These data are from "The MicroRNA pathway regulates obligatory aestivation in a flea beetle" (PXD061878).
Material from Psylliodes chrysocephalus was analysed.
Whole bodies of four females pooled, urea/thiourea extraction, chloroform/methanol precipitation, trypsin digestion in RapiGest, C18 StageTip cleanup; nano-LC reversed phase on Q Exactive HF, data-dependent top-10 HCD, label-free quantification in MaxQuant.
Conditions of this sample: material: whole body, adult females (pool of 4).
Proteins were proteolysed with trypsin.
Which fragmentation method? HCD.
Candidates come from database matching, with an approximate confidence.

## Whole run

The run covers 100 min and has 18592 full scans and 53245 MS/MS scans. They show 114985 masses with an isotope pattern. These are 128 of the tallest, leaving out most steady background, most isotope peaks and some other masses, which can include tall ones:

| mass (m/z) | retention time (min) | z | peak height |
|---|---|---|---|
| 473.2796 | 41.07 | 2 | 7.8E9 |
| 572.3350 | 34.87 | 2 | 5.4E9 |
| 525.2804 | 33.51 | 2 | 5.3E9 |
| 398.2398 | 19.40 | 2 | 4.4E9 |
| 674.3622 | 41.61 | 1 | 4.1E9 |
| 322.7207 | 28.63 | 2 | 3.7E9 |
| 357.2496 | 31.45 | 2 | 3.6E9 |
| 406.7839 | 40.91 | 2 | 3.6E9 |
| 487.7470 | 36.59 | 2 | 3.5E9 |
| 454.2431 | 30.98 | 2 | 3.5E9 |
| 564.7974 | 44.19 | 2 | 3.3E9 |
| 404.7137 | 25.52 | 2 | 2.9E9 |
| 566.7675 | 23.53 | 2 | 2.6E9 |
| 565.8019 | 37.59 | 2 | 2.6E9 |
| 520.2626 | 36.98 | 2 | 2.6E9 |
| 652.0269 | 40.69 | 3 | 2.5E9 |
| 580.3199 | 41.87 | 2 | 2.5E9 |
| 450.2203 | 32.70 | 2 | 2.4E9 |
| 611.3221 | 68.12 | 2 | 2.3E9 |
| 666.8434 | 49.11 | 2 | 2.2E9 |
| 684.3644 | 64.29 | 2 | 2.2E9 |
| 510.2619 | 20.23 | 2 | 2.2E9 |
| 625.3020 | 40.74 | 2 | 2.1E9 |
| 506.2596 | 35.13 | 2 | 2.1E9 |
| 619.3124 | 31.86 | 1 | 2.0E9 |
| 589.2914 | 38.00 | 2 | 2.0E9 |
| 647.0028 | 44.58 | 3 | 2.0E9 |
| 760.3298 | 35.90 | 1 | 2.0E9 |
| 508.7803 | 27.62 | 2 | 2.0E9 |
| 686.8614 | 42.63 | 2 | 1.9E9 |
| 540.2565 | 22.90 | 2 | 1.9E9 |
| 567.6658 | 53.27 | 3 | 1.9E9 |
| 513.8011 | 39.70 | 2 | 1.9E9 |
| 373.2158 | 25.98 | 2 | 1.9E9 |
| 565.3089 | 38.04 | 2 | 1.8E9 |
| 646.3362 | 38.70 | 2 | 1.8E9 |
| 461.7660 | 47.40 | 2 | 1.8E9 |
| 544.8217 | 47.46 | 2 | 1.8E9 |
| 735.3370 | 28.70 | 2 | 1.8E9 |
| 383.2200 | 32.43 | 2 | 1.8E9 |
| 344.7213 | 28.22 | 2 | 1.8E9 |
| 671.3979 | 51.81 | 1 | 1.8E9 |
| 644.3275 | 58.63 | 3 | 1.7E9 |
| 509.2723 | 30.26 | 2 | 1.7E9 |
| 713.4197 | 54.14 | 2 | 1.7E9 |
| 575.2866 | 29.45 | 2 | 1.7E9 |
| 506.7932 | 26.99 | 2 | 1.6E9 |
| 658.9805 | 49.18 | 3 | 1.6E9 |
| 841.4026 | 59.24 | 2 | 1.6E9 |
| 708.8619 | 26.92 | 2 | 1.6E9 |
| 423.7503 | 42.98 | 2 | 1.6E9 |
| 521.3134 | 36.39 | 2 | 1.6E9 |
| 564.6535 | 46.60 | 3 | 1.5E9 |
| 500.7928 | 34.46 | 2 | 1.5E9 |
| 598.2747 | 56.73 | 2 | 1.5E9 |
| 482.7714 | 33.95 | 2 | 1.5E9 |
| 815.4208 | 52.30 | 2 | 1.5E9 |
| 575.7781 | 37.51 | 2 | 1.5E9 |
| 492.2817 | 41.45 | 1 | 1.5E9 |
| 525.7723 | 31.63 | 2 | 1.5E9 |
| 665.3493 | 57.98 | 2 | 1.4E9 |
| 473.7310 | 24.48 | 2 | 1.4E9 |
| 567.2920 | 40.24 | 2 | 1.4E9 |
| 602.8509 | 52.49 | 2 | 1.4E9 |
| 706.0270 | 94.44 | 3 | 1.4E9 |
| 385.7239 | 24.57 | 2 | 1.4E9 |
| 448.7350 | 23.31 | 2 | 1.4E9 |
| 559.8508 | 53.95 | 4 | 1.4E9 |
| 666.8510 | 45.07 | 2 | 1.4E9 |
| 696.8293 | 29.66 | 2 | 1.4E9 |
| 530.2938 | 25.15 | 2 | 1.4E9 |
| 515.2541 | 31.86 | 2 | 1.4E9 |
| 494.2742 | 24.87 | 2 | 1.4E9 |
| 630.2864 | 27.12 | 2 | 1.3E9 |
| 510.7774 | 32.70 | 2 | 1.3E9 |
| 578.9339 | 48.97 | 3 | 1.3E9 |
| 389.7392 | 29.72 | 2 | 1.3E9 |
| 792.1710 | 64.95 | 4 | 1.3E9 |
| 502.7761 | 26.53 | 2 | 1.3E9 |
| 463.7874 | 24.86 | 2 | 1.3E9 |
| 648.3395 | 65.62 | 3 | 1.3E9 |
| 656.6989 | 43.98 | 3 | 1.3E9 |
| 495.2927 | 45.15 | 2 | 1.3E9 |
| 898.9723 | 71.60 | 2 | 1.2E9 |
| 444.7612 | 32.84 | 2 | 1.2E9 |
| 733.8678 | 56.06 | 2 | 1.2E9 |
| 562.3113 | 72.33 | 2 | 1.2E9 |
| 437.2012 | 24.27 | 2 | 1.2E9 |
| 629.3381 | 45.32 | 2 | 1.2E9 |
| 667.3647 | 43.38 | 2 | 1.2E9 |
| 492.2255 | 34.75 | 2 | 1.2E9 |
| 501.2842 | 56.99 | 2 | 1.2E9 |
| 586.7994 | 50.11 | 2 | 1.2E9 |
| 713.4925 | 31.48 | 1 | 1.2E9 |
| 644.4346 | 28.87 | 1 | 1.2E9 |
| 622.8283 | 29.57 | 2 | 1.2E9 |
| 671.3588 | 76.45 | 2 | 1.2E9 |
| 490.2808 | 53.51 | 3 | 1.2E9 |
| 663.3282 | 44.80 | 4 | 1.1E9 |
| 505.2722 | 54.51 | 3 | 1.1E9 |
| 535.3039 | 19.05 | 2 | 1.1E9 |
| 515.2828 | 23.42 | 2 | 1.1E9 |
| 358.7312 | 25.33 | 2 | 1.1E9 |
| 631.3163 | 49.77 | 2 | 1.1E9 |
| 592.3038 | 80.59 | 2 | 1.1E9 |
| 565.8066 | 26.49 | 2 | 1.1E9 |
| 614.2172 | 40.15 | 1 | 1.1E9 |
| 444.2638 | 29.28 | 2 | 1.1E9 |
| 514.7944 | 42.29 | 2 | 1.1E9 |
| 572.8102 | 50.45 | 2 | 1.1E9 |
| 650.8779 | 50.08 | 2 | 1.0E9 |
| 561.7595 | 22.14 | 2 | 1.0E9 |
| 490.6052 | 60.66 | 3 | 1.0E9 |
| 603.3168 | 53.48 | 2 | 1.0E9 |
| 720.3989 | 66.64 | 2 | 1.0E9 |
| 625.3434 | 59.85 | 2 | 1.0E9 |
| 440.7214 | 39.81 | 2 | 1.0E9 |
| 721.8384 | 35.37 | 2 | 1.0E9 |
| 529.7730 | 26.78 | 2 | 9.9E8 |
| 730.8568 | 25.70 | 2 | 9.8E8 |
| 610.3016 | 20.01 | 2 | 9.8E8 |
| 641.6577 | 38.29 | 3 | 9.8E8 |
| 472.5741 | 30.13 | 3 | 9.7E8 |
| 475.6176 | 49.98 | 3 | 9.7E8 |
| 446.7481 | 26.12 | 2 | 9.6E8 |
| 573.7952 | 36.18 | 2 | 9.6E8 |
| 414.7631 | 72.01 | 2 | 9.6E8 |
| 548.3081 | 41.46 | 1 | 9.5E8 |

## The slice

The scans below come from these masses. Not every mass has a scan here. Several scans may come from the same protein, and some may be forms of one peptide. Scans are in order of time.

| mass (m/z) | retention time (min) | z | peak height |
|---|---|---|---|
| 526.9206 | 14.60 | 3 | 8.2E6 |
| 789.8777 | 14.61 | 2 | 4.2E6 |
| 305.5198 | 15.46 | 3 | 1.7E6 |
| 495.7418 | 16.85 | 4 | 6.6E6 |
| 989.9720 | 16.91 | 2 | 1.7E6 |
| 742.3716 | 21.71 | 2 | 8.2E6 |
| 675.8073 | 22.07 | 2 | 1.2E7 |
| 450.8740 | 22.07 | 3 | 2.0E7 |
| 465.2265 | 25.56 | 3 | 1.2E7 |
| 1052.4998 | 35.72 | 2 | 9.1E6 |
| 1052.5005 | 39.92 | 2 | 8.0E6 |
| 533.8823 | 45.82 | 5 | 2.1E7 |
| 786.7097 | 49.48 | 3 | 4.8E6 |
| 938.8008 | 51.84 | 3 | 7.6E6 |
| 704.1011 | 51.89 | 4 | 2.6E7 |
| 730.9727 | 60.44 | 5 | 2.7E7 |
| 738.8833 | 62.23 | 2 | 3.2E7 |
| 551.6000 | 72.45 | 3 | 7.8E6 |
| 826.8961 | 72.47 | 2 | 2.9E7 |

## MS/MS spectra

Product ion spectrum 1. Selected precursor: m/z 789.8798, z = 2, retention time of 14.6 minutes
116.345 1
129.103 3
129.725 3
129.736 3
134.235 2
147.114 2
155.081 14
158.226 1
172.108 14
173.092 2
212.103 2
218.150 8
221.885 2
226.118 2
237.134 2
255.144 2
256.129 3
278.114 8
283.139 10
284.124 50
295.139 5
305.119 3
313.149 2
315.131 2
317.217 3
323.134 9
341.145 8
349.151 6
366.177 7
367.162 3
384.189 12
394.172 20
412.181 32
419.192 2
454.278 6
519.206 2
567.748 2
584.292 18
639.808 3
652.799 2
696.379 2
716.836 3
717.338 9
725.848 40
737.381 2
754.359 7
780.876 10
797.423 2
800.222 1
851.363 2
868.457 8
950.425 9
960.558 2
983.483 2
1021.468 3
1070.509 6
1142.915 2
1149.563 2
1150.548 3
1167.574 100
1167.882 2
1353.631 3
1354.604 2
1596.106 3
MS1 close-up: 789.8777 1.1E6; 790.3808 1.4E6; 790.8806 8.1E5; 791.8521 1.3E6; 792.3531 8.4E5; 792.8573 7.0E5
ID: AGPGEPSDATNQHVAK (secure)
Ion assignments: 129.103 = y1-H2O | 147.114 = y1 | 155.081 = internal GP | 173.092 = internal AT | 212.103 = internal GPG | 218.150 = y2 | 226.118 = b3 | 237.134 = internal HV | 255.144 = a4 | 283.139 = b4 | 284.124 = internal PGE | 317.217 = y3 | 341.145 = internal GPGE | 384.189 = a5 | 394.172 = b5-H2O | 412.181 = b5 | 454.278 = y4 | 584.292 = y11++ | 639.808 = y12-H2O++ | 696.379 = y6 | 716.836 = b15++ | 717.338 = y14-NH3++ | 725.848 = y14++ | 754.359 = y15++ | 780.876 = precursor-H2O++ | 797.423 = y7 | 868.457 = y8 | 983.483 = y9 | 1070.509 = y10 | 1149.563 = y11-H2O | 1150.548 = y11-NH3 | 1167.574 = y11 | 1353.631 = y13

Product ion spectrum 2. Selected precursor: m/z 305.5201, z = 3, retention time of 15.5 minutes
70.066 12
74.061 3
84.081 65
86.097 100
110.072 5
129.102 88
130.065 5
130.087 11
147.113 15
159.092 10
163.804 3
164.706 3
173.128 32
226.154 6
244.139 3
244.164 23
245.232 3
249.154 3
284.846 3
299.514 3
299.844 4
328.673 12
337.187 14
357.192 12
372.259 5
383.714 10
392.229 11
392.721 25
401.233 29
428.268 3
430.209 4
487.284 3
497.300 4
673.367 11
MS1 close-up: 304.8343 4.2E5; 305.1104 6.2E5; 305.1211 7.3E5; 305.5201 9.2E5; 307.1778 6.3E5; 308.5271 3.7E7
ID: LKWDKPK (secure)
Ion assignments: 70.066 = immonium P | 74.061 = y1++ | 84.081 = immonium K-NH3 | 86.097 = immonium L/I | 129.102 = y1-H2O | 130.087 = y1-NH3 | 147.113 = y1 | 159.092 = immonium W | 226.154 = y2-H2O | 244.164 = y2 | 299.514 = precursor-H2O+++ | 299.844 = precursor-NH3+++ | 328.673 = y5-NH3++ | 337.187 = y5++ | 372.259 = y3 | 392.229 = y6-H2O++ | 392.721 = y6-NH3++ | 401.233 = y6++ | 428.268 = b3 | 430.209 = internal KWD | 487.284 = y4 | 673.367 = y5

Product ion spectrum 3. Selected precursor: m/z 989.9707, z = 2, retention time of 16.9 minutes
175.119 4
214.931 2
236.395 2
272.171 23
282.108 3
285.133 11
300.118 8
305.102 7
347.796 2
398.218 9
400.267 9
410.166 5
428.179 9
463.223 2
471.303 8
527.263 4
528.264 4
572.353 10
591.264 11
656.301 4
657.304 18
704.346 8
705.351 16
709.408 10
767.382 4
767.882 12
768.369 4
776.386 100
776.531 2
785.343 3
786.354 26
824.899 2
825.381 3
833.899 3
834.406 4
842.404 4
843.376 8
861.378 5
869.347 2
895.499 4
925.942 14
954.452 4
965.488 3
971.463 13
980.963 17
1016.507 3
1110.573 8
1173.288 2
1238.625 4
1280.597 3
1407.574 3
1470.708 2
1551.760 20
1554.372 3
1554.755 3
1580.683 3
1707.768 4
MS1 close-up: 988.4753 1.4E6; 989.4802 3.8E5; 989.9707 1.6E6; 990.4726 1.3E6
ID: AGPSDPSEQTNWHTAKPR (secure)
Ion assignments: 175.119 = y1 | 272.171 = y2 | 282.108 = internal PSD-H2O | 300.118 = internal PSD | 400.267 = y3 | 410.166 = b5-H2O | 428.179 = b5 | 471.303 = y4 | 572.353 = y5 | 709.408 = y6 | 767.382 = y13-H2O++ | 767.882 = y13-NH3++ | 776.386 = y13++ | 824.899 = y14-H2O++ | 825.381 = y14-NH3++ | 833.899 = y14++ | 834.406 = y14++ iso1 | 895.499 = y7 | 925.942 = y16++ | 954.452 = y17++ | 980.963 = precursor-H2O++ | 1110.573 = y9 | 1238.625 = y10 | 1407.574 = b13 | 1551.760 = y13 | 1707.768 = b16

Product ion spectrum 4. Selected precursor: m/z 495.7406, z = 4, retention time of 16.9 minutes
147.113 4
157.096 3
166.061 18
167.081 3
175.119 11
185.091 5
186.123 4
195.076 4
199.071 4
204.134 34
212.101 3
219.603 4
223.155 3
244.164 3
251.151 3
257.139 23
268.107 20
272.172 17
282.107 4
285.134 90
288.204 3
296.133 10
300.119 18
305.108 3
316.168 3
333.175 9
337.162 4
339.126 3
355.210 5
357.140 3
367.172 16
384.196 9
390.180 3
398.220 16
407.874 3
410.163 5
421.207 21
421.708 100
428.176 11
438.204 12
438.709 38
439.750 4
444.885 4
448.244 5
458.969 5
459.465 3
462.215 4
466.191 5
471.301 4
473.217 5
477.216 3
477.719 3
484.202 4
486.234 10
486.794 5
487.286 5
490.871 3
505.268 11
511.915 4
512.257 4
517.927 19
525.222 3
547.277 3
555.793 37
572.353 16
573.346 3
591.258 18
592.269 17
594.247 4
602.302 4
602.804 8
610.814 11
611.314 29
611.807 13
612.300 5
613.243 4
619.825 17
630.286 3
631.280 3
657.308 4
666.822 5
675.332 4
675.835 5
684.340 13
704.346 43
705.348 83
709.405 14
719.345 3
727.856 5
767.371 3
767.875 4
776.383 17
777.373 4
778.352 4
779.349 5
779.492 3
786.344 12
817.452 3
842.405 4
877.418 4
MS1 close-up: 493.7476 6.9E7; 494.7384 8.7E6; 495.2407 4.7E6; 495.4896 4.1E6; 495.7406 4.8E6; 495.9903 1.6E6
ID: AGPSDPSEQTNWHTAKPR picked at isotope +1 (secure)
Ion assignments: 175.119 = y1 | 272.172 = y2 | 282.107 = internal PSD-H2O | 300.119 = internal PSD | 355.210 = y6++ | 357.140 = internal GPSD | 410.163 = b5-H2O | 428.176 = b5 | 448.244 = y7++ | 471.301 = y4 | 484.202 = internal PSDPS | 505.268 = y8++ | 517.927 = y13+++ | 525.222 = b6 | 547.277 = y9-NH3++ | 555.793 = y9++ | 572.353 = y5 | 594.247 = b7-H2O | 610.814 = y10-H2O++ | 611.314 = y10-NH3++ | 613.243 = internal PSDPSE | 619.825 = y10++ | 675.332 = y11-H2O++ | 675.835 = y11-NH3++ | 684.340 = y11++ | 709.405 = y6 | 719.345 = y12-NH3++ | 727.856 = y12++ | 767.371 = y13-H2O++ | 767.875 = y13-NH3++ | 776.383 = y13++ | 877.418 = y15++

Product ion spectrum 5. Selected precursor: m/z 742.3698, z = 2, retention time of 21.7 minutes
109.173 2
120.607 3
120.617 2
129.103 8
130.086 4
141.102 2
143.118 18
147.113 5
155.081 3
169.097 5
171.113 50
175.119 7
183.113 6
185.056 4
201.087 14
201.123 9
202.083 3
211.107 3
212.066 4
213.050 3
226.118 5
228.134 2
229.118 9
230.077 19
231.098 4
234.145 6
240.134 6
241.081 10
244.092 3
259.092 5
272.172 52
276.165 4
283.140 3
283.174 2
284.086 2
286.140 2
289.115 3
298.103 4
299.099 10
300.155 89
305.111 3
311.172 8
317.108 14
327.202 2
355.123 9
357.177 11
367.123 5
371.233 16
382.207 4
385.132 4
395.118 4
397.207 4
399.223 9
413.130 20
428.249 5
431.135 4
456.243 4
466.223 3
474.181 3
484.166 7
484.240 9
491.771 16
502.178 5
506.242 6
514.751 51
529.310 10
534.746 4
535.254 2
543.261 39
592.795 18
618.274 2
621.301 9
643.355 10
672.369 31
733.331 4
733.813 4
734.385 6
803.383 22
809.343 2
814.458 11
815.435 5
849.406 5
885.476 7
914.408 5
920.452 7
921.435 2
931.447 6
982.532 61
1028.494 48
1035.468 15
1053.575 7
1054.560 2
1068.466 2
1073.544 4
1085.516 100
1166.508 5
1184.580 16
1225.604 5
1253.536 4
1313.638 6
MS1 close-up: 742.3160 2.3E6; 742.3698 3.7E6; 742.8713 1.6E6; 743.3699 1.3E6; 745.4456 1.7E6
ID: VAEVGPQC[Carbamidomethyl]NGTVPR (secure)
Ion assignments: 143.118 = a2 | 155.081 = internal GP | 171.113 = b2 | 175.119 = y1 | 183.113 = internal TV-H2O | 201.087 = internal AE | 201.123 = internal TV | 211.107 = internal EV-H2O | 226.118 = internal PQ | 229.118 = internal EV | 272.172 = y2 | 283.140 = internal GPQ | 286.140 = internal EVG | 300.155 = b3 | 357.177 = internal AEVG | 382.207 = internal VGPQ | 399.223 = b4 | 428.249 = a5 | 456.243 = b5 | 466.223 = y8++ | 506.242 = y9-NH3++ | 514.751 = y9++ | 529.310 = y5 | 534.746 = y10-NH3++ | 543.261 = y10++ | 592.795 = y11++ | 643.355 = y6 | 803.383 = y7 | 914.408 = y8-NH3 | 931.447 = y8 | 1028.494 = y9 | 1085.516 = y10 | 1184.580 = y11 | 1313.638 = y12

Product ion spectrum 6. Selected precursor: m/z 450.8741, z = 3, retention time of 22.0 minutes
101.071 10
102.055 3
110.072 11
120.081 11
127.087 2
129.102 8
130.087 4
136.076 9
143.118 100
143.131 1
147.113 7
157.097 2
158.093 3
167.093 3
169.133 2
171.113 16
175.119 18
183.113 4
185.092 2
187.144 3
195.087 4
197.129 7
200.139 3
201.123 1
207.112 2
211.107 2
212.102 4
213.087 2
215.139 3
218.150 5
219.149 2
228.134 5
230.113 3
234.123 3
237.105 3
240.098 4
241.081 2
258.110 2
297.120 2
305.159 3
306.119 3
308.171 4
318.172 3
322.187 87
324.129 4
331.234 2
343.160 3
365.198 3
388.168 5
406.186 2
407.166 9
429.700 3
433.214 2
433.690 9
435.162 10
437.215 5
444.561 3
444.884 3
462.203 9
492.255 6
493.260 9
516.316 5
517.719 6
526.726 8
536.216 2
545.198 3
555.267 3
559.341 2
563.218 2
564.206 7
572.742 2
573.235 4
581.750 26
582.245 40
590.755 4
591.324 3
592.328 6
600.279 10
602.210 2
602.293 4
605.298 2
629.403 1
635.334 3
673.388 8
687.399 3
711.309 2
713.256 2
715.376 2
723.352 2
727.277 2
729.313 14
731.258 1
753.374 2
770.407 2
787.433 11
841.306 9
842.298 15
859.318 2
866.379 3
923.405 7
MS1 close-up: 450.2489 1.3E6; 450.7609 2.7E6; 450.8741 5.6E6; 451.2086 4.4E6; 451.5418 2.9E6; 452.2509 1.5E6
ID: GLQEGHEYDFR (secure)
Ion assignments: 101.071 = immonium Q | 102.055 = immonium E | 110.072 = immonium H | 120.081 = immonium F | 136.076 = immonium Y | 143.118 = a2 | 158.093 = y1-NH3 | 167.093 = internal GH-CO | 171.113 = b2 | 175.119 = y1 | 195.087 = internal GH | 230.113 = internal QE-CO | 240.098 = internal QE-H2O | 258.110 = internal QE | 305.159 = y2-NH3 | 306.119 = internal EGH-H2O | 322.187 = y2 | 324.129 = internal EGH | 433.690 = y6++ | 437.215 = y3 | 462.203 = y7++ | 517.719 = y8-H2O++ | 526.726 = y8++ | 545.198 = internal HEYD | 581.750 = y9-H2O++ | 582.245 = y9-NH3++ | 590.755 = y9++ | 600.279 = y4 | 711.309 = y5-H2O | 729.313 = y5 | 866.379 = y6 | 923.405 = y7

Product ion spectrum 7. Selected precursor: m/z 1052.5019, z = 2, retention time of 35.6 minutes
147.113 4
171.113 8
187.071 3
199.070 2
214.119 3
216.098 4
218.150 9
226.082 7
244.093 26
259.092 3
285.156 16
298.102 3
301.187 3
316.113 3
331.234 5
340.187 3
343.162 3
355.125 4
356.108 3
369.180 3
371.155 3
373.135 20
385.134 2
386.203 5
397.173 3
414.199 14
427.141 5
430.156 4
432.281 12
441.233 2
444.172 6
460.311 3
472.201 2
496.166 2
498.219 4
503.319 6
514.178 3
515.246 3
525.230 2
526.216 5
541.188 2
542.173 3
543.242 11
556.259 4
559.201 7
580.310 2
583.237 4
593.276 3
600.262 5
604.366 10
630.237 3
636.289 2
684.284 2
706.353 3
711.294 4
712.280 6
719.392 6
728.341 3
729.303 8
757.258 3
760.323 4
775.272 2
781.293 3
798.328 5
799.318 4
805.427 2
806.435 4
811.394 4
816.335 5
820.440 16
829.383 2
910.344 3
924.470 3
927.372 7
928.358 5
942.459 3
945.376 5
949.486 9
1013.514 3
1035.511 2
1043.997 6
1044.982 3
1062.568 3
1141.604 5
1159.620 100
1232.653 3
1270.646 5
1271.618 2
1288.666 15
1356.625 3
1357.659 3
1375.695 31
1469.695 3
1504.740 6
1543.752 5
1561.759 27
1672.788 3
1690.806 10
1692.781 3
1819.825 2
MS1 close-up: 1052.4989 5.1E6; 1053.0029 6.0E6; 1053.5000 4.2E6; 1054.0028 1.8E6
ID: AVNEEGESEPLETDTATLAK (secure)
Ion assignments: 147.113 = y1 | 171.113 = b2 | 187.071 = internal EG | 214.119 = internal VN | 216.098 = internal NE-CO | 218.150 = y2 | 226.082 = internal NE-H2O | 244.093 = internal NE | 259.092 = internal EE | 285.156 = b3 | 298.102 = internal EEG-H2O | 316.113 = internal EEG | 331.234 = y3 | 340.187 = internal EPL | 343.162 = internal VNE | 355.125 = internal NEE-H2O | 373.135 = internal NEE | 386.203 = a4 | 397.173 = b4-NH3 | 414.199 = b4 | 430.156 = internal NEEG | 432.281 = y4 | 441.233 = internal PLET | 472.201 = internal VNEE | 503.319 = y5 | 515.246 = a5 | 525.230 = b5-H2O | 526.216 = b5-NH3 | 543.242 = b5 | 556.259 = internal PLETD | 580.310 = y11++ | 583.237 = b6-NH3 | 600.262 = b6 | 604.366 = y6 | 711.294 = b7-H2O | 712.280 = b7-NH3 | 719.392 = y7 | 729.303 = b7 | 798.328 = b8-H2O | 816.335 = b8 | 820.440 = y8 | 927.372 = b9-H2O | 928.358 = b9-NH3 | 945.376 = b9 | 949.486 = y9 | 1062.568 = y10 | 1141.604 = y11-H2O | 1159.620 = y11 | 1270.646 = y12-H2O | 1288.666 = y12 | 1375.695 = y13 | 1504.740 = y14 | 1543.752 = y15-H2O | 1561.759 = y15 | 1672.788 = y16-H2O | 1690.806 = y16

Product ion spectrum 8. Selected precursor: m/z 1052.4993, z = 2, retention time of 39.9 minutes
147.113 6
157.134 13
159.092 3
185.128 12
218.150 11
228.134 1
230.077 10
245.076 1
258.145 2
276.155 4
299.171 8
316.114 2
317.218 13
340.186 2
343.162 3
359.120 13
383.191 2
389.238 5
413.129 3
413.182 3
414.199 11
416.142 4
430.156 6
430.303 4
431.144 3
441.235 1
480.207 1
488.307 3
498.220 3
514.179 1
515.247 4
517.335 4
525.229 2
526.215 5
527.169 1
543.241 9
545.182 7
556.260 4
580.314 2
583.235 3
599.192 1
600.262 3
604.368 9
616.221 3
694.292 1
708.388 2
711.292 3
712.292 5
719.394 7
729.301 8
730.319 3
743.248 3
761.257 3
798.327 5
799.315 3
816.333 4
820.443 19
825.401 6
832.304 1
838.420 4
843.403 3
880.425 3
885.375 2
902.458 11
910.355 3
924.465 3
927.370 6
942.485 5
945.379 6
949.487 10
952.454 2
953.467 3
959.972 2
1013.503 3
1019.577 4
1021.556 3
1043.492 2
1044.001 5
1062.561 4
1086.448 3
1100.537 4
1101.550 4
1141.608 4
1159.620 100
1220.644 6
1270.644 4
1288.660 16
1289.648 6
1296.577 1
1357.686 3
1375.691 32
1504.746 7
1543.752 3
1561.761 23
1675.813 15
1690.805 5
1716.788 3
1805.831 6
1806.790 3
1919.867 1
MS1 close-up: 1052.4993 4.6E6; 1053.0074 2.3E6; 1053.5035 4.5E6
ID: AINDEGESEPLETDSSIVAK (secure)
Ion assignments: 147.113 = y1 | 157.134 = a2 | 185.128 = b2 | 218.150 = y2 | 228.134 = internal IN | 230.077 = internal ND | 245.076 = internal DE | 299.171 = b3 | 316.114 = internal EGE | 317.218 = y3 | 340.186 = internal EPL | 343.162 = internal IND | 359.120 = internal NDE | 414.199 = b4 | 416.142 = internal NDEG | 430.303 = y4 | 431.144 = internal DEGE | 441.235 = internal PLET | 515.247 = a5 | 517.335 = y5 | 525.229 = b5-H2O | 526.215 = b5-NH3 | 543.241 = b5 | 556.260 = internal PLETD | 580.314 = y11++ | 583.235 = b6-NH3 | 600.262 = b6 | 604.368 = y6 | 711.292 = b7-H2O | 719.394 = y7 | 729.301 = b7 | 798.327 = b8-H2O | 799.315 = b8-NH3 | 816.333 = b8 | 820.443 = y8 | 927.370 = b9-H2O | 945.379 = b9 | 949.487 = y9 | 1043.492 = precursor-H2O++ | 1044.001 = precursor-H2O++ iso1 | 1062.561 = y10 | 1141.608 = y11-H2O | 1159.620 = y11 | 1270.644 = y12-H2O | 1288.660 = y12 | 1357.686 = y13-H2O | 1375.691 = y13 | 1504.746 = y14 | 1543.752 = y15-H2O | 1561.761 = y15 | 1690.805 = y16 | 1805.831 = y17 | 1919.867 = y18

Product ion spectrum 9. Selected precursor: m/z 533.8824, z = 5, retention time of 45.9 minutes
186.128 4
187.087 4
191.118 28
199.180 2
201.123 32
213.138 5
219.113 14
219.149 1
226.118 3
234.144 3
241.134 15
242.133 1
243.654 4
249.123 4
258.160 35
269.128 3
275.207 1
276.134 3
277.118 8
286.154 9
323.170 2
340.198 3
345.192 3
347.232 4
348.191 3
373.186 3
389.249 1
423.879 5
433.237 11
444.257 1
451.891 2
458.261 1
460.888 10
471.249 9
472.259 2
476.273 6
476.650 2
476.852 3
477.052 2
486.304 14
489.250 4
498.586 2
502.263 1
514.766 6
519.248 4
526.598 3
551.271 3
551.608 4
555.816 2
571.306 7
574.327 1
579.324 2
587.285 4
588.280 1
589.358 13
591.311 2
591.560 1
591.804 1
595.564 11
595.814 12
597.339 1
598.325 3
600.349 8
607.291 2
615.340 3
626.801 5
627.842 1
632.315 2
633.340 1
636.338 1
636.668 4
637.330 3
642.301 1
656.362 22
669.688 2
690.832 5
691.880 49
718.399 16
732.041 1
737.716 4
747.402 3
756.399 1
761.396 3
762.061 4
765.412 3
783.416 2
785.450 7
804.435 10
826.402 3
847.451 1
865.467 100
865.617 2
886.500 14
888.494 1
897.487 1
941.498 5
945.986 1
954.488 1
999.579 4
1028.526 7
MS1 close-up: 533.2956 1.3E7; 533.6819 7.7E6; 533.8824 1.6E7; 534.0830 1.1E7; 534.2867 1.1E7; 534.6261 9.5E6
ID: WVPAGFVDGDKLDHQITGLEPNKK picked at isotope +1 (secure)
Ion assignments: 243.654 = y4++ | 258.160 = a2 | 275.207 = y2 | 286.154 = b2 | 389.249 = y3 | 476.650 = y22^5 | 476.852 = y22^5 iso1 | 477.052 = y22^5 iso2 | 486.304 = y4 | 555.816 = y10-NH3++ | 597.339 = y5-H2O | 598.325 = y16+++ | 615.340 = y5 | 636.668 = y17+++ | 669.688 = y18+++ | 737.716 = y20+++ | 761.396 = y21+++ | 785.450 = y7 | 886.500 = y8 | 945.986 = y17-NH3++ | 954.488 = y17++ | 999.579 = y9

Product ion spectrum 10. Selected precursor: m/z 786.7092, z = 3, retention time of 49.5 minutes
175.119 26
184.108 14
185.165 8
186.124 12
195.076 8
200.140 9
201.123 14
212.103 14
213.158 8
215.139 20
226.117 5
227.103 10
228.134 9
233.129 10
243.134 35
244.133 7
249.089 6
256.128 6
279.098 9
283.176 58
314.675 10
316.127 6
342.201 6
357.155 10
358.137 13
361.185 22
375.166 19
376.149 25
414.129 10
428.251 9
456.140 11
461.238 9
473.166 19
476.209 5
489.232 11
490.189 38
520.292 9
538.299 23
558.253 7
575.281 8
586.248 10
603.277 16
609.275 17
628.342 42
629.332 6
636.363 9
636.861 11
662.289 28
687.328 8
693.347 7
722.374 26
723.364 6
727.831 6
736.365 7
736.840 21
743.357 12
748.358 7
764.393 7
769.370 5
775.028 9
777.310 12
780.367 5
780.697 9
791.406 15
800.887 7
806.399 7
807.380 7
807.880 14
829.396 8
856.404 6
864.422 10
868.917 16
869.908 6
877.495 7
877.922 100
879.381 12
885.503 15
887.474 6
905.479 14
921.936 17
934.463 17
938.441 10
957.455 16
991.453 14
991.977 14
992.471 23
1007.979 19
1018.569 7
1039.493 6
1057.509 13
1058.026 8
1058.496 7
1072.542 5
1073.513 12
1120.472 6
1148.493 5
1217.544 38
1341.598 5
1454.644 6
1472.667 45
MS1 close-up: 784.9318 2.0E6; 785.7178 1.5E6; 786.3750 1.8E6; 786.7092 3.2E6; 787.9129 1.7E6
ID: NPYDIPGKPGTPEITDWDADR picked at isotope +1 (secure)
Ion assignments: 175.119 = y1 | 184.108 = a2 | 186.124 = internal GK | 195.076 = b2-NH3 | 212.103 = b2 | 215.139 = internal IT | 227.103 = internal PE | 243.134 = internal EI | 256.128 = internal PGT | 279.098 = internal YD | 283.176 = internal PGK | 357.155 = b3-H2O | 358.137 = b3-NH3 | 361.185 = y3 | 375.166 = b3 | 376.149 = internal PYD | 473.166 = b4-NH3 | 476.209 = y4 | 489.232 = internal PYDI | 490.189 = b4 | 538.299 = internal PGKPGT | 575.281 = a5 | 586.248 = b5-NH3 | 603.277 = b5 | 609.275 = y10++ | 662.289 = y5 | 727.831 = y13-H2O++ | 736.840 = y13++ | 748.358 = y20+++ | 777.310 = y6 | 780.367 = precursor-H2O+++ | 780.697 = precursor-NH3+++ | 800.887 = y14++ | 829.396 = y15++ | 868.917 = y16-H2O++ | 877.922 = y16++ | 934.463 = y17++ | 991.453 = y8 | 991.977 = y18++ | 992.471 = y18++ iso1 | 1073.513 = y19++ | 1217.544 = y10 | 1454.644 = y13-H2O | 1472.667 = y13

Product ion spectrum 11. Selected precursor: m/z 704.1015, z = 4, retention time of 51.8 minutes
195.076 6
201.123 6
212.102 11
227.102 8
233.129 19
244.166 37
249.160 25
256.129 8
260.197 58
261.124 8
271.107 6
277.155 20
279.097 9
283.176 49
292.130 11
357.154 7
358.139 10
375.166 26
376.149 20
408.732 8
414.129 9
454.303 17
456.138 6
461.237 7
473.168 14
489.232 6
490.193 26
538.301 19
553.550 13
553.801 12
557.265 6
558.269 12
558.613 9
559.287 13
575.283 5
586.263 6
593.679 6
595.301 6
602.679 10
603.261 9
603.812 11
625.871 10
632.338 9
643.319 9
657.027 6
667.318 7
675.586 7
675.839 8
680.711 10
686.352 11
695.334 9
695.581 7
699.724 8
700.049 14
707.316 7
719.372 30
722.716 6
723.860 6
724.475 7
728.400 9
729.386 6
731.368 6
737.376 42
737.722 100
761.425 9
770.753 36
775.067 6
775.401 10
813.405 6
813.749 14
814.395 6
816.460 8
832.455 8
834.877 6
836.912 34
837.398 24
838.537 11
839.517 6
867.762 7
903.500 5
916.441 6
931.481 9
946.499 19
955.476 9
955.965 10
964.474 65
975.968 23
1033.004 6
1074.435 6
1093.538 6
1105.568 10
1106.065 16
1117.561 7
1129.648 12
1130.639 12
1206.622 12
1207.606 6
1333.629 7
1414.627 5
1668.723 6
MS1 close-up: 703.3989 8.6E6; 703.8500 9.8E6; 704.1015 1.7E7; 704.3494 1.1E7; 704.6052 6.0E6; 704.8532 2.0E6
ID: NPYDIPGKPGTPEITDWDADRVDLK picked at isotope +1 (secure)
Ion assignments: 195.076 = b2-NH3 | 212.102 = b2 | 256.129 = internal PGT | 260.197 = y2 | 283.176 = internal PGK | 357.154 = b3-H2O | 358.139 = b3-NH3 | 375.166 = b3 | 376.149 = internal PYD | 408.732 = y7++ | 473.168 = b4-NH3 | 489.232 = internal PYDI | 490.193 = b4 | 538.301 = internal PGKPGT | 558.269 = y14+++ | 559.287 = y9++ | 643.319 = y17+++ | 667.318 = y11++ | 723.860 = y12++ | 728.400 = y6-NH3 | 731.368 = b14-H2O++ | 737.376 = y20+++ | 775.067 = y21+++ | 775.401 = y21+++ iso1 | 813.405 = b22+++ | 816.460 = y7 | 836.912 = y14++ | 867.762 = y23+++ | 931.481 = y8 | 955.476 = y17-H2O++ | 955.965 = y17-NH3++ | 964.474 = y17++ | 1105.568 = y20++ | 1106.065 = y20++ iso1 | 1117.561 = y9 | 1333.629 = y11

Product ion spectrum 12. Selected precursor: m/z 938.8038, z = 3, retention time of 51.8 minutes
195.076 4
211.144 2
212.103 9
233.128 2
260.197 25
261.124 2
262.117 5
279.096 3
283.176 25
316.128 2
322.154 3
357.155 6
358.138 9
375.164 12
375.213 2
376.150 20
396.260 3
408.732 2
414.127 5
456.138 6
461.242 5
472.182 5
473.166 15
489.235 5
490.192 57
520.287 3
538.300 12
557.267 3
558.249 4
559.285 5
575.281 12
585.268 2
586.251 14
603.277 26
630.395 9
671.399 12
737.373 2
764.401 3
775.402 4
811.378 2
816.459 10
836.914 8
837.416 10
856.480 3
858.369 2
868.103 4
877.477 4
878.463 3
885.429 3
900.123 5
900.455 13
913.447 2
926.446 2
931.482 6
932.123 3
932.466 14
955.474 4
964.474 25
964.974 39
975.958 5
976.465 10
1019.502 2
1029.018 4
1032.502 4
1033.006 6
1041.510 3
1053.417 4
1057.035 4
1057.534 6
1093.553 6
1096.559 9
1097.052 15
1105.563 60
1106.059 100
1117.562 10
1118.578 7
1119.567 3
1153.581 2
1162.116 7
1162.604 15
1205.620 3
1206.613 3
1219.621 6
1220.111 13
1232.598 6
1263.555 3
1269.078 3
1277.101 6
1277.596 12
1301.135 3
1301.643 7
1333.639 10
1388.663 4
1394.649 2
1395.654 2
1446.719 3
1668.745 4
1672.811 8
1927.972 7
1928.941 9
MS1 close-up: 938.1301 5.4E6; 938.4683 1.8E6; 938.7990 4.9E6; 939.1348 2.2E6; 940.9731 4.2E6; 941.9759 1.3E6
ID: NPYDIPGKPGTPEITDWDADRVDLK picked at isotope +2 (secure)
Ion assignments: 195.076 = b2-NH3 | 211.144 = internal IP | 212.103 = b2 | 233.128 = internal PY-CO | 260.197 = y2 | 261.124 = internal PY | 279.096 = internal YD | 283.176 = internal PGK | 357.155 = b3-H2O | 358.138 = b3-NH3 | 375.164 = b3 | 376.150 = internal PYD | 396.260 = internal IPGK | 408.732 = y7++ | 472.182 = b4-H2O | 473.166 = b4-NH3 | 489.235 = internal PYDI | 490.192 = b4 | 538.300 = internal PGKPGT | 559.285 = y9++ | 575.281 = a5 | 585.268 = b5-H2O | 586.251 = b5-NH3 | 603.277 = b5 | 630.395 = y5 | 816.459 = y7 | 836.914 = y14++ | 837.416 = y14++ iso1 | 900.123 = y24+++ | 900.455 = y24+++ iso1 | 931.482 = y8 | 932.123 = precursor-H2O+++ | 932.466 = precursor-NH3+++ | 955.474 = y17-H2O++ | 964.474 = y17++ | 964.974 = y17++ iso1 | 1019.502 = y18-H2O++ | 1057.035 = y19++ | 1057.534 = y19++ iso1 | 1096.559 = y20-H2O++ | 1097.052 = y20-NH3++ | 1105.563 = y20++ | 1106.059 = y20++ iso1 | 1117.562 = y9 | 1153.581 = y21-NH3++ | 1162.116 = y21++ | 1219.621 = y22++ | 1232.598 = y10 | 1277.101 = b23++ | 1277.596 = b23++ iso1 | 1301.135 = y23++ | 1301.643 = y23++ iso1 | 1333.639 = y11 | 1446.719 = y12 | 1672.811 = y14 | 1927.972 = y17

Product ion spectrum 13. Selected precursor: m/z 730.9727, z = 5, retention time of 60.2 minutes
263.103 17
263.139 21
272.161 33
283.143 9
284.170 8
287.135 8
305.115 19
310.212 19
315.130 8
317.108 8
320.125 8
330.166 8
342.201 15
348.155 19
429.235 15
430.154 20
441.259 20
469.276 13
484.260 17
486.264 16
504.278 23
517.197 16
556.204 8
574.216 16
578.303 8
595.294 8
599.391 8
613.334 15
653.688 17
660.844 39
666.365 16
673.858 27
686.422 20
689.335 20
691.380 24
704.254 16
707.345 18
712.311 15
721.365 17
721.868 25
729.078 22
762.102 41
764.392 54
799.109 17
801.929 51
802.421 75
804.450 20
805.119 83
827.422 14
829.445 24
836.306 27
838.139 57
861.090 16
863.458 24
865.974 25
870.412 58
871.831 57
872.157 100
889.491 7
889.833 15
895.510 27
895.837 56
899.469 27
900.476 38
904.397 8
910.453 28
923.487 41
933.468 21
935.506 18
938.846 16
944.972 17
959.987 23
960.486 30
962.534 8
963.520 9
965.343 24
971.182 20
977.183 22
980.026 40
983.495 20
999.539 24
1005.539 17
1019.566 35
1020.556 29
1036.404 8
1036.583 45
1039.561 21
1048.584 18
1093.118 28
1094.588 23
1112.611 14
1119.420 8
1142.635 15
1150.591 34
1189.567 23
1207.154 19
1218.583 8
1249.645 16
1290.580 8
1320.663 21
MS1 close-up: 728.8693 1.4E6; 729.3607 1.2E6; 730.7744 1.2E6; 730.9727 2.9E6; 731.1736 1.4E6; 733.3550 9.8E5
ID: AENDSGFDEATVEVIILDKPGKPEGPLDVTEVHK picked at isotope +2 (secure)
Ion assignments: 272.161 = internal ATV | 284.170 = y2 | 287.135 = a3 | 315.130 = b3 | 317.108 = internal NDS | 320.125 = internal GFD | 330.166 = internal TVE | 342.201 = internal EVI | 429.235 = internal TVEV | 430.154 = b4 | 517.197 = b5 | 556.204 = b6-H2O | 574.216 = b6 | 613.334 = y5 | 653.688 = y18+++ | 660.844 = y12++ | 691.380 = y19+++ | 704.254 = b7-NH3 | 729.078 = y20+++ | 762.102 = y21+++ | 801.929 = y15++ | 805.119 = y22+++ | 827.422 = y7 | 836.306 = b8 | 838.139 = y23+++ | 865.974 = y16++ | 871.831 = y24+++ | 895.510 = y25+++ | 895.837 = y25+++ iso1 | 923.487 = y17++ | 965.343 = b9 | 980.026 = y18++ | 1019.566 = y9-H2O | 1020.556 = y9-NH3 | 1036.404 = b10 | 1036.583 = y19++ | 1093.118 = y20++ | 1094.588 = y10 | 1119.420 = b11-H2O | 1142.635 = y21++ | 1207.154 = y22++ | 1320.663 = y12

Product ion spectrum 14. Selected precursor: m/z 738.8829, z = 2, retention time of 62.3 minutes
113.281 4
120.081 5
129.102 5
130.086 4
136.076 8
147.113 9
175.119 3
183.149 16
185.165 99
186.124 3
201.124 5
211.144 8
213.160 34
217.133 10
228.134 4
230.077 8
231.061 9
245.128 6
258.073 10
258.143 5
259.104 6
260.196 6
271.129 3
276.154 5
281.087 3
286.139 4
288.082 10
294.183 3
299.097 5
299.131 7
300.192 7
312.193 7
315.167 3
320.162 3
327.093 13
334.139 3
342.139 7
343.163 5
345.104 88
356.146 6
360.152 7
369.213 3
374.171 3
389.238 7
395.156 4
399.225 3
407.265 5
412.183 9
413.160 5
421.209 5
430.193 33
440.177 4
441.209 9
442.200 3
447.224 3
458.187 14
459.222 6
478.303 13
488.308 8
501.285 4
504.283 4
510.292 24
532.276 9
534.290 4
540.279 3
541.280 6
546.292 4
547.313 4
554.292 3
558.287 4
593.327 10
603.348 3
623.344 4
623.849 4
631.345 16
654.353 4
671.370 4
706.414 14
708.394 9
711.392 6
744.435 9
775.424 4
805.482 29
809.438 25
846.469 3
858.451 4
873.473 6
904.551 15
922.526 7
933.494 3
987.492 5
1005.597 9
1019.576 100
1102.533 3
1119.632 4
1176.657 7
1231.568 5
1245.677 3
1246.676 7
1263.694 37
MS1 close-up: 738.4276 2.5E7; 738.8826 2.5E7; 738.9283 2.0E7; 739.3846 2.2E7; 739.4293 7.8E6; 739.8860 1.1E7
ID: DDGGLPITGYVIEK (secure)
Ion assignments: 129.102 = y1-H2O | 130.086 = y1-NH3 | 136.076 = immonium Y | 147.113 = y1 | 228.134 = internal GGL | 230.077 = internal DGG | 231.061 = b2 | 258.143 = y2-H2O | 276.154 = y2 | 288.082 = b3 | 294.183 = internal PIT-H2O | 312.193 = internal PIT | 320.162 = internal GYV | 327.093 = b4-H2O | 343.163 = internal DGGL | 345.104 = b4 | 369.213 = internal PITG | 389.238 = y3 | 421.209 = internal TGYV | 430.193 = a5 | 440.177 = b5-H2O | 458.187 = b5 | 488.308 = y4 | 501.285 = y9-H2O++ | 510.292 = y9++ | 532.276 = internal PITGY | 623.849 = y12++ | 631.345 = internal PITGYV | 708.394 = y6 | 809.438 = y7 | 922.526 = y8 | 1019.576 = y9
Probably mixed in: VISGNTVVIDAFIK [z=2] - 213.160 = b2 | 260.196 = y2 | 300.192 = b3 | 407.265 = y3 | 478.303 = y4 | 593.327 = y5 | 671.370 = b7 | 706.414 = y6 | 805.482 = y7 | 904.551 = y8 | 1005.597 = y9 | 1176.657 = y11 | 1263.694 = y12

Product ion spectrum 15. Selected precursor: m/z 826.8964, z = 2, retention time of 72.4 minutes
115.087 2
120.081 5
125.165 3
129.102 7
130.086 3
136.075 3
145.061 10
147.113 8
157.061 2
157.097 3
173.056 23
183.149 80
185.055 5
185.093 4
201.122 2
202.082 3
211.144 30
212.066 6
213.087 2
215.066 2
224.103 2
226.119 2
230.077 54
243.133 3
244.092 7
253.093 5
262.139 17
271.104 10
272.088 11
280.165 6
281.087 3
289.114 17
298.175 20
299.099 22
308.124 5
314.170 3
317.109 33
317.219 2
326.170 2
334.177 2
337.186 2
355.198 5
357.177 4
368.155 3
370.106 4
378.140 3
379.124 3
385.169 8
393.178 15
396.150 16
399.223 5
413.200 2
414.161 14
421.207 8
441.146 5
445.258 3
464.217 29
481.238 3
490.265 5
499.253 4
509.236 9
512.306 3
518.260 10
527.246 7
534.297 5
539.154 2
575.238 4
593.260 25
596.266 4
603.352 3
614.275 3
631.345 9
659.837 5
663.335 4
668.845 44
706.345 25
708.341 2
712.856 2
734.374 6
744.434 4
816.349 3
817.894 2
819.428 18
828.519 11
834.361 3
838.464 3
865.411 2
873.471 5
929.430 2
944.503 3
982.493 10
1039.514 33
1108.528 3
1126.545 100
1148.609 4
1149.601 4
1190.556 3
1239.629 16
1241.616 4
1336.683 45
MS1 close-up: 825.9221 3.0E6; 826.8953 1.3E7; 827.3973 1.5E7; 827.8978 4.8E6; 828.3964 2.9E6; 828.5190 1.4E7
ID: DGGSPISGYIIEAMDK (secure)
Ion assignments: 129.102 = y1-H2O | 130.086 = y1-NH3 | 136.075 = immonium Y | 145.061 = a2 | 147.113 = y1 | 157.097 = internal SP-CO | 173.056 = b2 | 183.149 = internal PI-CO | 185.093 = internal SP | 201.122 = internal IS | 202.082 = a3 | 211.144 = internal PI | 212.066 = b3-H2O | 230.077 = b3 | 243.133 = internal IE | 262.139 = y2 | 280.165 = internal SPI-H2O | 289.114 = a4 | 298.175 = internal SPI | 299.099 = b4-H2O | 308.124 = internal SGY | 314.170 = internal IEA | 317.109 = b4 | 334.177 = internal GYI | 355.198 = internal GSPI | 393.178 = y3 | 396.150 = b5-H2O | 414.161 = b5 | 421.207 = internal ISGY | 464.217 = y4 | 499.253 = a6 | 509.236 = b6-H2O | 518.260 = internal PISGY | 527.246 = b6 | 593.260 = y5 | 596.266 = b7-H2O | 614.275 = b7 | 631.345 = internal PISGYI | 659.837 = y12-H2O++ | 668.845 = y12++ | 706.345 = y6 | 816.349 = b9-H2O | 817.894 = precursor-H2O++ | 819.428 = y7 | 834.361 = b9 | 929.430 = b10-H2O | 982.493 = y8 | 1039.514 = y9 | 1108.528 = y10-H2O | 1126.545 = y10 | 1239.629 = y11 | 1336.683 = y12

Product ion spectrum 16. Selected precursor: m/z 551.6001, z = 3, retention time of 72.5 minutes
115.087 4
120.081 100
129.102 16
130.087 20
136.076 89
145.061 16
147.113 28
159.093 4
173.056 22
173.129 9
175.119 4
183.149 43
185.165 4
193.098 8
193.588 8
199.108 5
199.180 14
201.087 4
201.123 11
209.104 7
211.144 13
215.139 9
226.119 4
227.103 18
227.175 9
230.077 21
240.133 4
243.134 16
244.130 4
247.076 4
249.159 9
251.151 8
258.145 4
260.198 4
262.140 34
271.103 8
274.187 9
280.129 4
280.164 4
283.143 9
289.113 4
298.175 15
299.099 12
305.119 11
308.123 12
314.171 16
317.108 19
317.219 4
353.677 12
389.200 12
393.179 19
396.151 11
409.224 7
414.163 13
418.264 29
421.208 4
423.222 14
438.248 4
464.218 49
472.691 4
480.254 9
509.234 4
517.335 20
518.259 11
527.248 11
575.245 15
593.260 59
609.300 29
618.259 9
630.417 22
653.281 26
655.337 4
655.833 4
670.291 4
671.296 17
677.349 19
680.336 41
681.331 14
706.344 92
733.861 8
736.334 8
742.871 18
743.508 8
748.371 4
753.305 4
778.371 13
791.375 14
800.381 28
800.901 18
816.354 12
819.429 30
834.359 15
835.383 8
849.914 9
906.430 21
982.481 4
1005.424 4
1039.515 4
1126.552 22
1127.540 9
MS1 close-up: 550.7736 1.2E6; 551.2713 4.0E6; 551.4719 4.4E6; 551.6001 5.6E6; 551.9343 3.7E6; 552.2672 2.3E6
Same neutral mass as scan 15, at another charge and at about the same time. Recurring here: that scan's y3, y4, y5, y6, y7, y8, y9 and y10.
ID: DGGSPISGYIIEAMDK (secure)
Ion assignments: 129.102 = y1-H2O | 130.087 = y1-NH3 | 136.076 = immonium Y | 145.061 = a2 | 147.113 = y1 | 173.056 = b2 | 173.129 = internal IS-CO | 183.149 = internal PI-CO | 199.180 = internal II-CO | 201.087 = internal EA | 201.123 = internal IS | 211.144 = internal PI | 215.139 = internal IE-CO | 227.175 = internal II | 230.077 = b3 | 240.133 = internal ISG-H2O | 243.134 = internal IE | 244.130 = y2-H2O | 247.076 = internal MD | 258.145 = internal ISG | 262.140 = y2 | 280.164 = internal SPI-H2O | 289.113 = a4 | 298.175 = internal SPI | 299.099 = b4-H2O | 308.123 = internal SGY | 314.171 = internal IEA | 317.108 = b4 | 353.677 = y6++ | 393.179 = y3 | 396.151 = b5-H2O | 414.163 = b5 | 421.208 = internal ISGY | 464.218 = y4 | 509.234 = b6-H2O | 518.259 = internal PISGY | 527.248 = b6 | 575.245 = y5-H2O | 593.260 = y5 | 653.281 = b8-H2O | 671.296 = b8 | 706.344 = y6 | 816.354 = b9-H2O | 819.429 = y7 | 834.359 = b9 | 982.481 = y8 | 1039.515 = y9 | 1126.552 = y10

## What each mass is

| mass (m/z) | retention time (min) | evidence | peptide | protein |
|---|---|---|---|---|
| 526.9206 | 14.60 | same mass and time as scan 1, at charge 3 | AGPGEPSDATNQHVAK | non-specific serine/threonine protein kinase (A0A9P0CR31) |
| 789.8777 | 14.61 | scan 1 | AGPGEPSDATNQHVAK | non-specific serine/threonine protein kinase (A0A9P0CR31) |
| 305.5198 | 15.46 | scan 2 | LKWDKPK | non-specific serine/threonine protein kinase (A0A9P0CR31) |
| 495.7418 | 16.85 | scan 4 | AGPSDPSEQTNWHTAKPR picked at isotope +1 | non-specific serine/threonine protein kinase (A0A9P0CR31) |
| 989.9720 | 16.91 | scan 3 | AGPSDPSEQTNWHTAKPR | non-specific serine/threonine protein kinase (A0A9P0CR31) |
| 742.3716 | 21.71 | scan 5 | VAEVGPQC[Carbamidomethyl]NGTVPR | non-specific serine/threonine protein kinase (A0A9P0CR31) |
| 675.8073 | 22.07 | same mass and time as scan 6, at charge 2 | GLQEGHEYDFR | non-specific serine/threonine protein kinase (A0A9P0CR31) |
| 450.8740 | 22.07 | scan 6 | GLQEGHEYDFR | non-specific serine/threonine protein kinase (A0A9P0CR31) |
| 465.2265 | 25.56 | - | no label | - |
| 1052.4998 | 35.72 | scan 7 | AVNEEGESEPLETDTATLAK | non-specific serine/threonine protein kinase (A0A9P0CR31) |
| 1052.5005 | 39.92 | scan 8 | AINDEGESEPLETDSSIVAK | non-specific serine/threonine protein kinase (A0A9P0CR31) |
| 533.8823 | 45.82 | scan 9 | WVPAGFVDGDKLDHQITGLEPNKK picked at isotope +1 | non-specific serine/threonine protein kinase (A0A9P0CR31) |
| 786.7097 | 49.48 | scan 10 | NPYDIPGKPGTPEITDWDADR picked at isotope +1 | non-specific serine/threonine protein kinase (A0A9P0CR31) |
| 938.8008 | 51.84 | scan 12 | NPYDIPGKPGTPEITDWDADRVDLK picked at isotope +2 | non-specific serine/threonine protein kinase (A0A9P0CR31) |
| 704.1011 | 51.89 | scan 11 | NPYDIPGKPGTPEITDWDADRVDLK picked at isotope +1 | non-specific serine/threonine protein kinase (A0A9P0CR31) |
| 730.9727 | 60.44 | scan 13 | AENDSGFDEATVEVIILDKPGKPEGPLDVTEVHK picked at isotope +2 | non-specific serine/threonine protein kinase (A0A9P0CR31) |
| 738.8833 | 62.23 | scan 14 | DDGGLPITGYVIEK | non-specific serine/threonine protein kinase (A0A9P0CR31) |
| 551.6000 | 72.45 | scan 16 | DGGSPISGYIIEAMDK | non-specific serine/threonine protein kinase (A0A9P0CR31) |
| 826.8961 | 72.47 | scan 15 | DGGSPISGYIIEAMDK | non-specific serine/threonine protein kinase (A0A9P0CR31) |

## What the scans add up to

- Scans 1, 2, 3, 4, 5, 6, 7, 8, 9, 10, 11, 12, 13, 14, 15 and 16: 13 peptides of non-specific serine/threonine protein kinase (PSYICH_LOCUS4557, A0A9P0CR31). These scans cover residues 3025-3035, 3038-3082, 3143-3158, 3239-3272, 3277-3297, 3305-3328, 3335-3354, 3386-3401, 3409-3422 and 3439-3456 of its 8904 residues.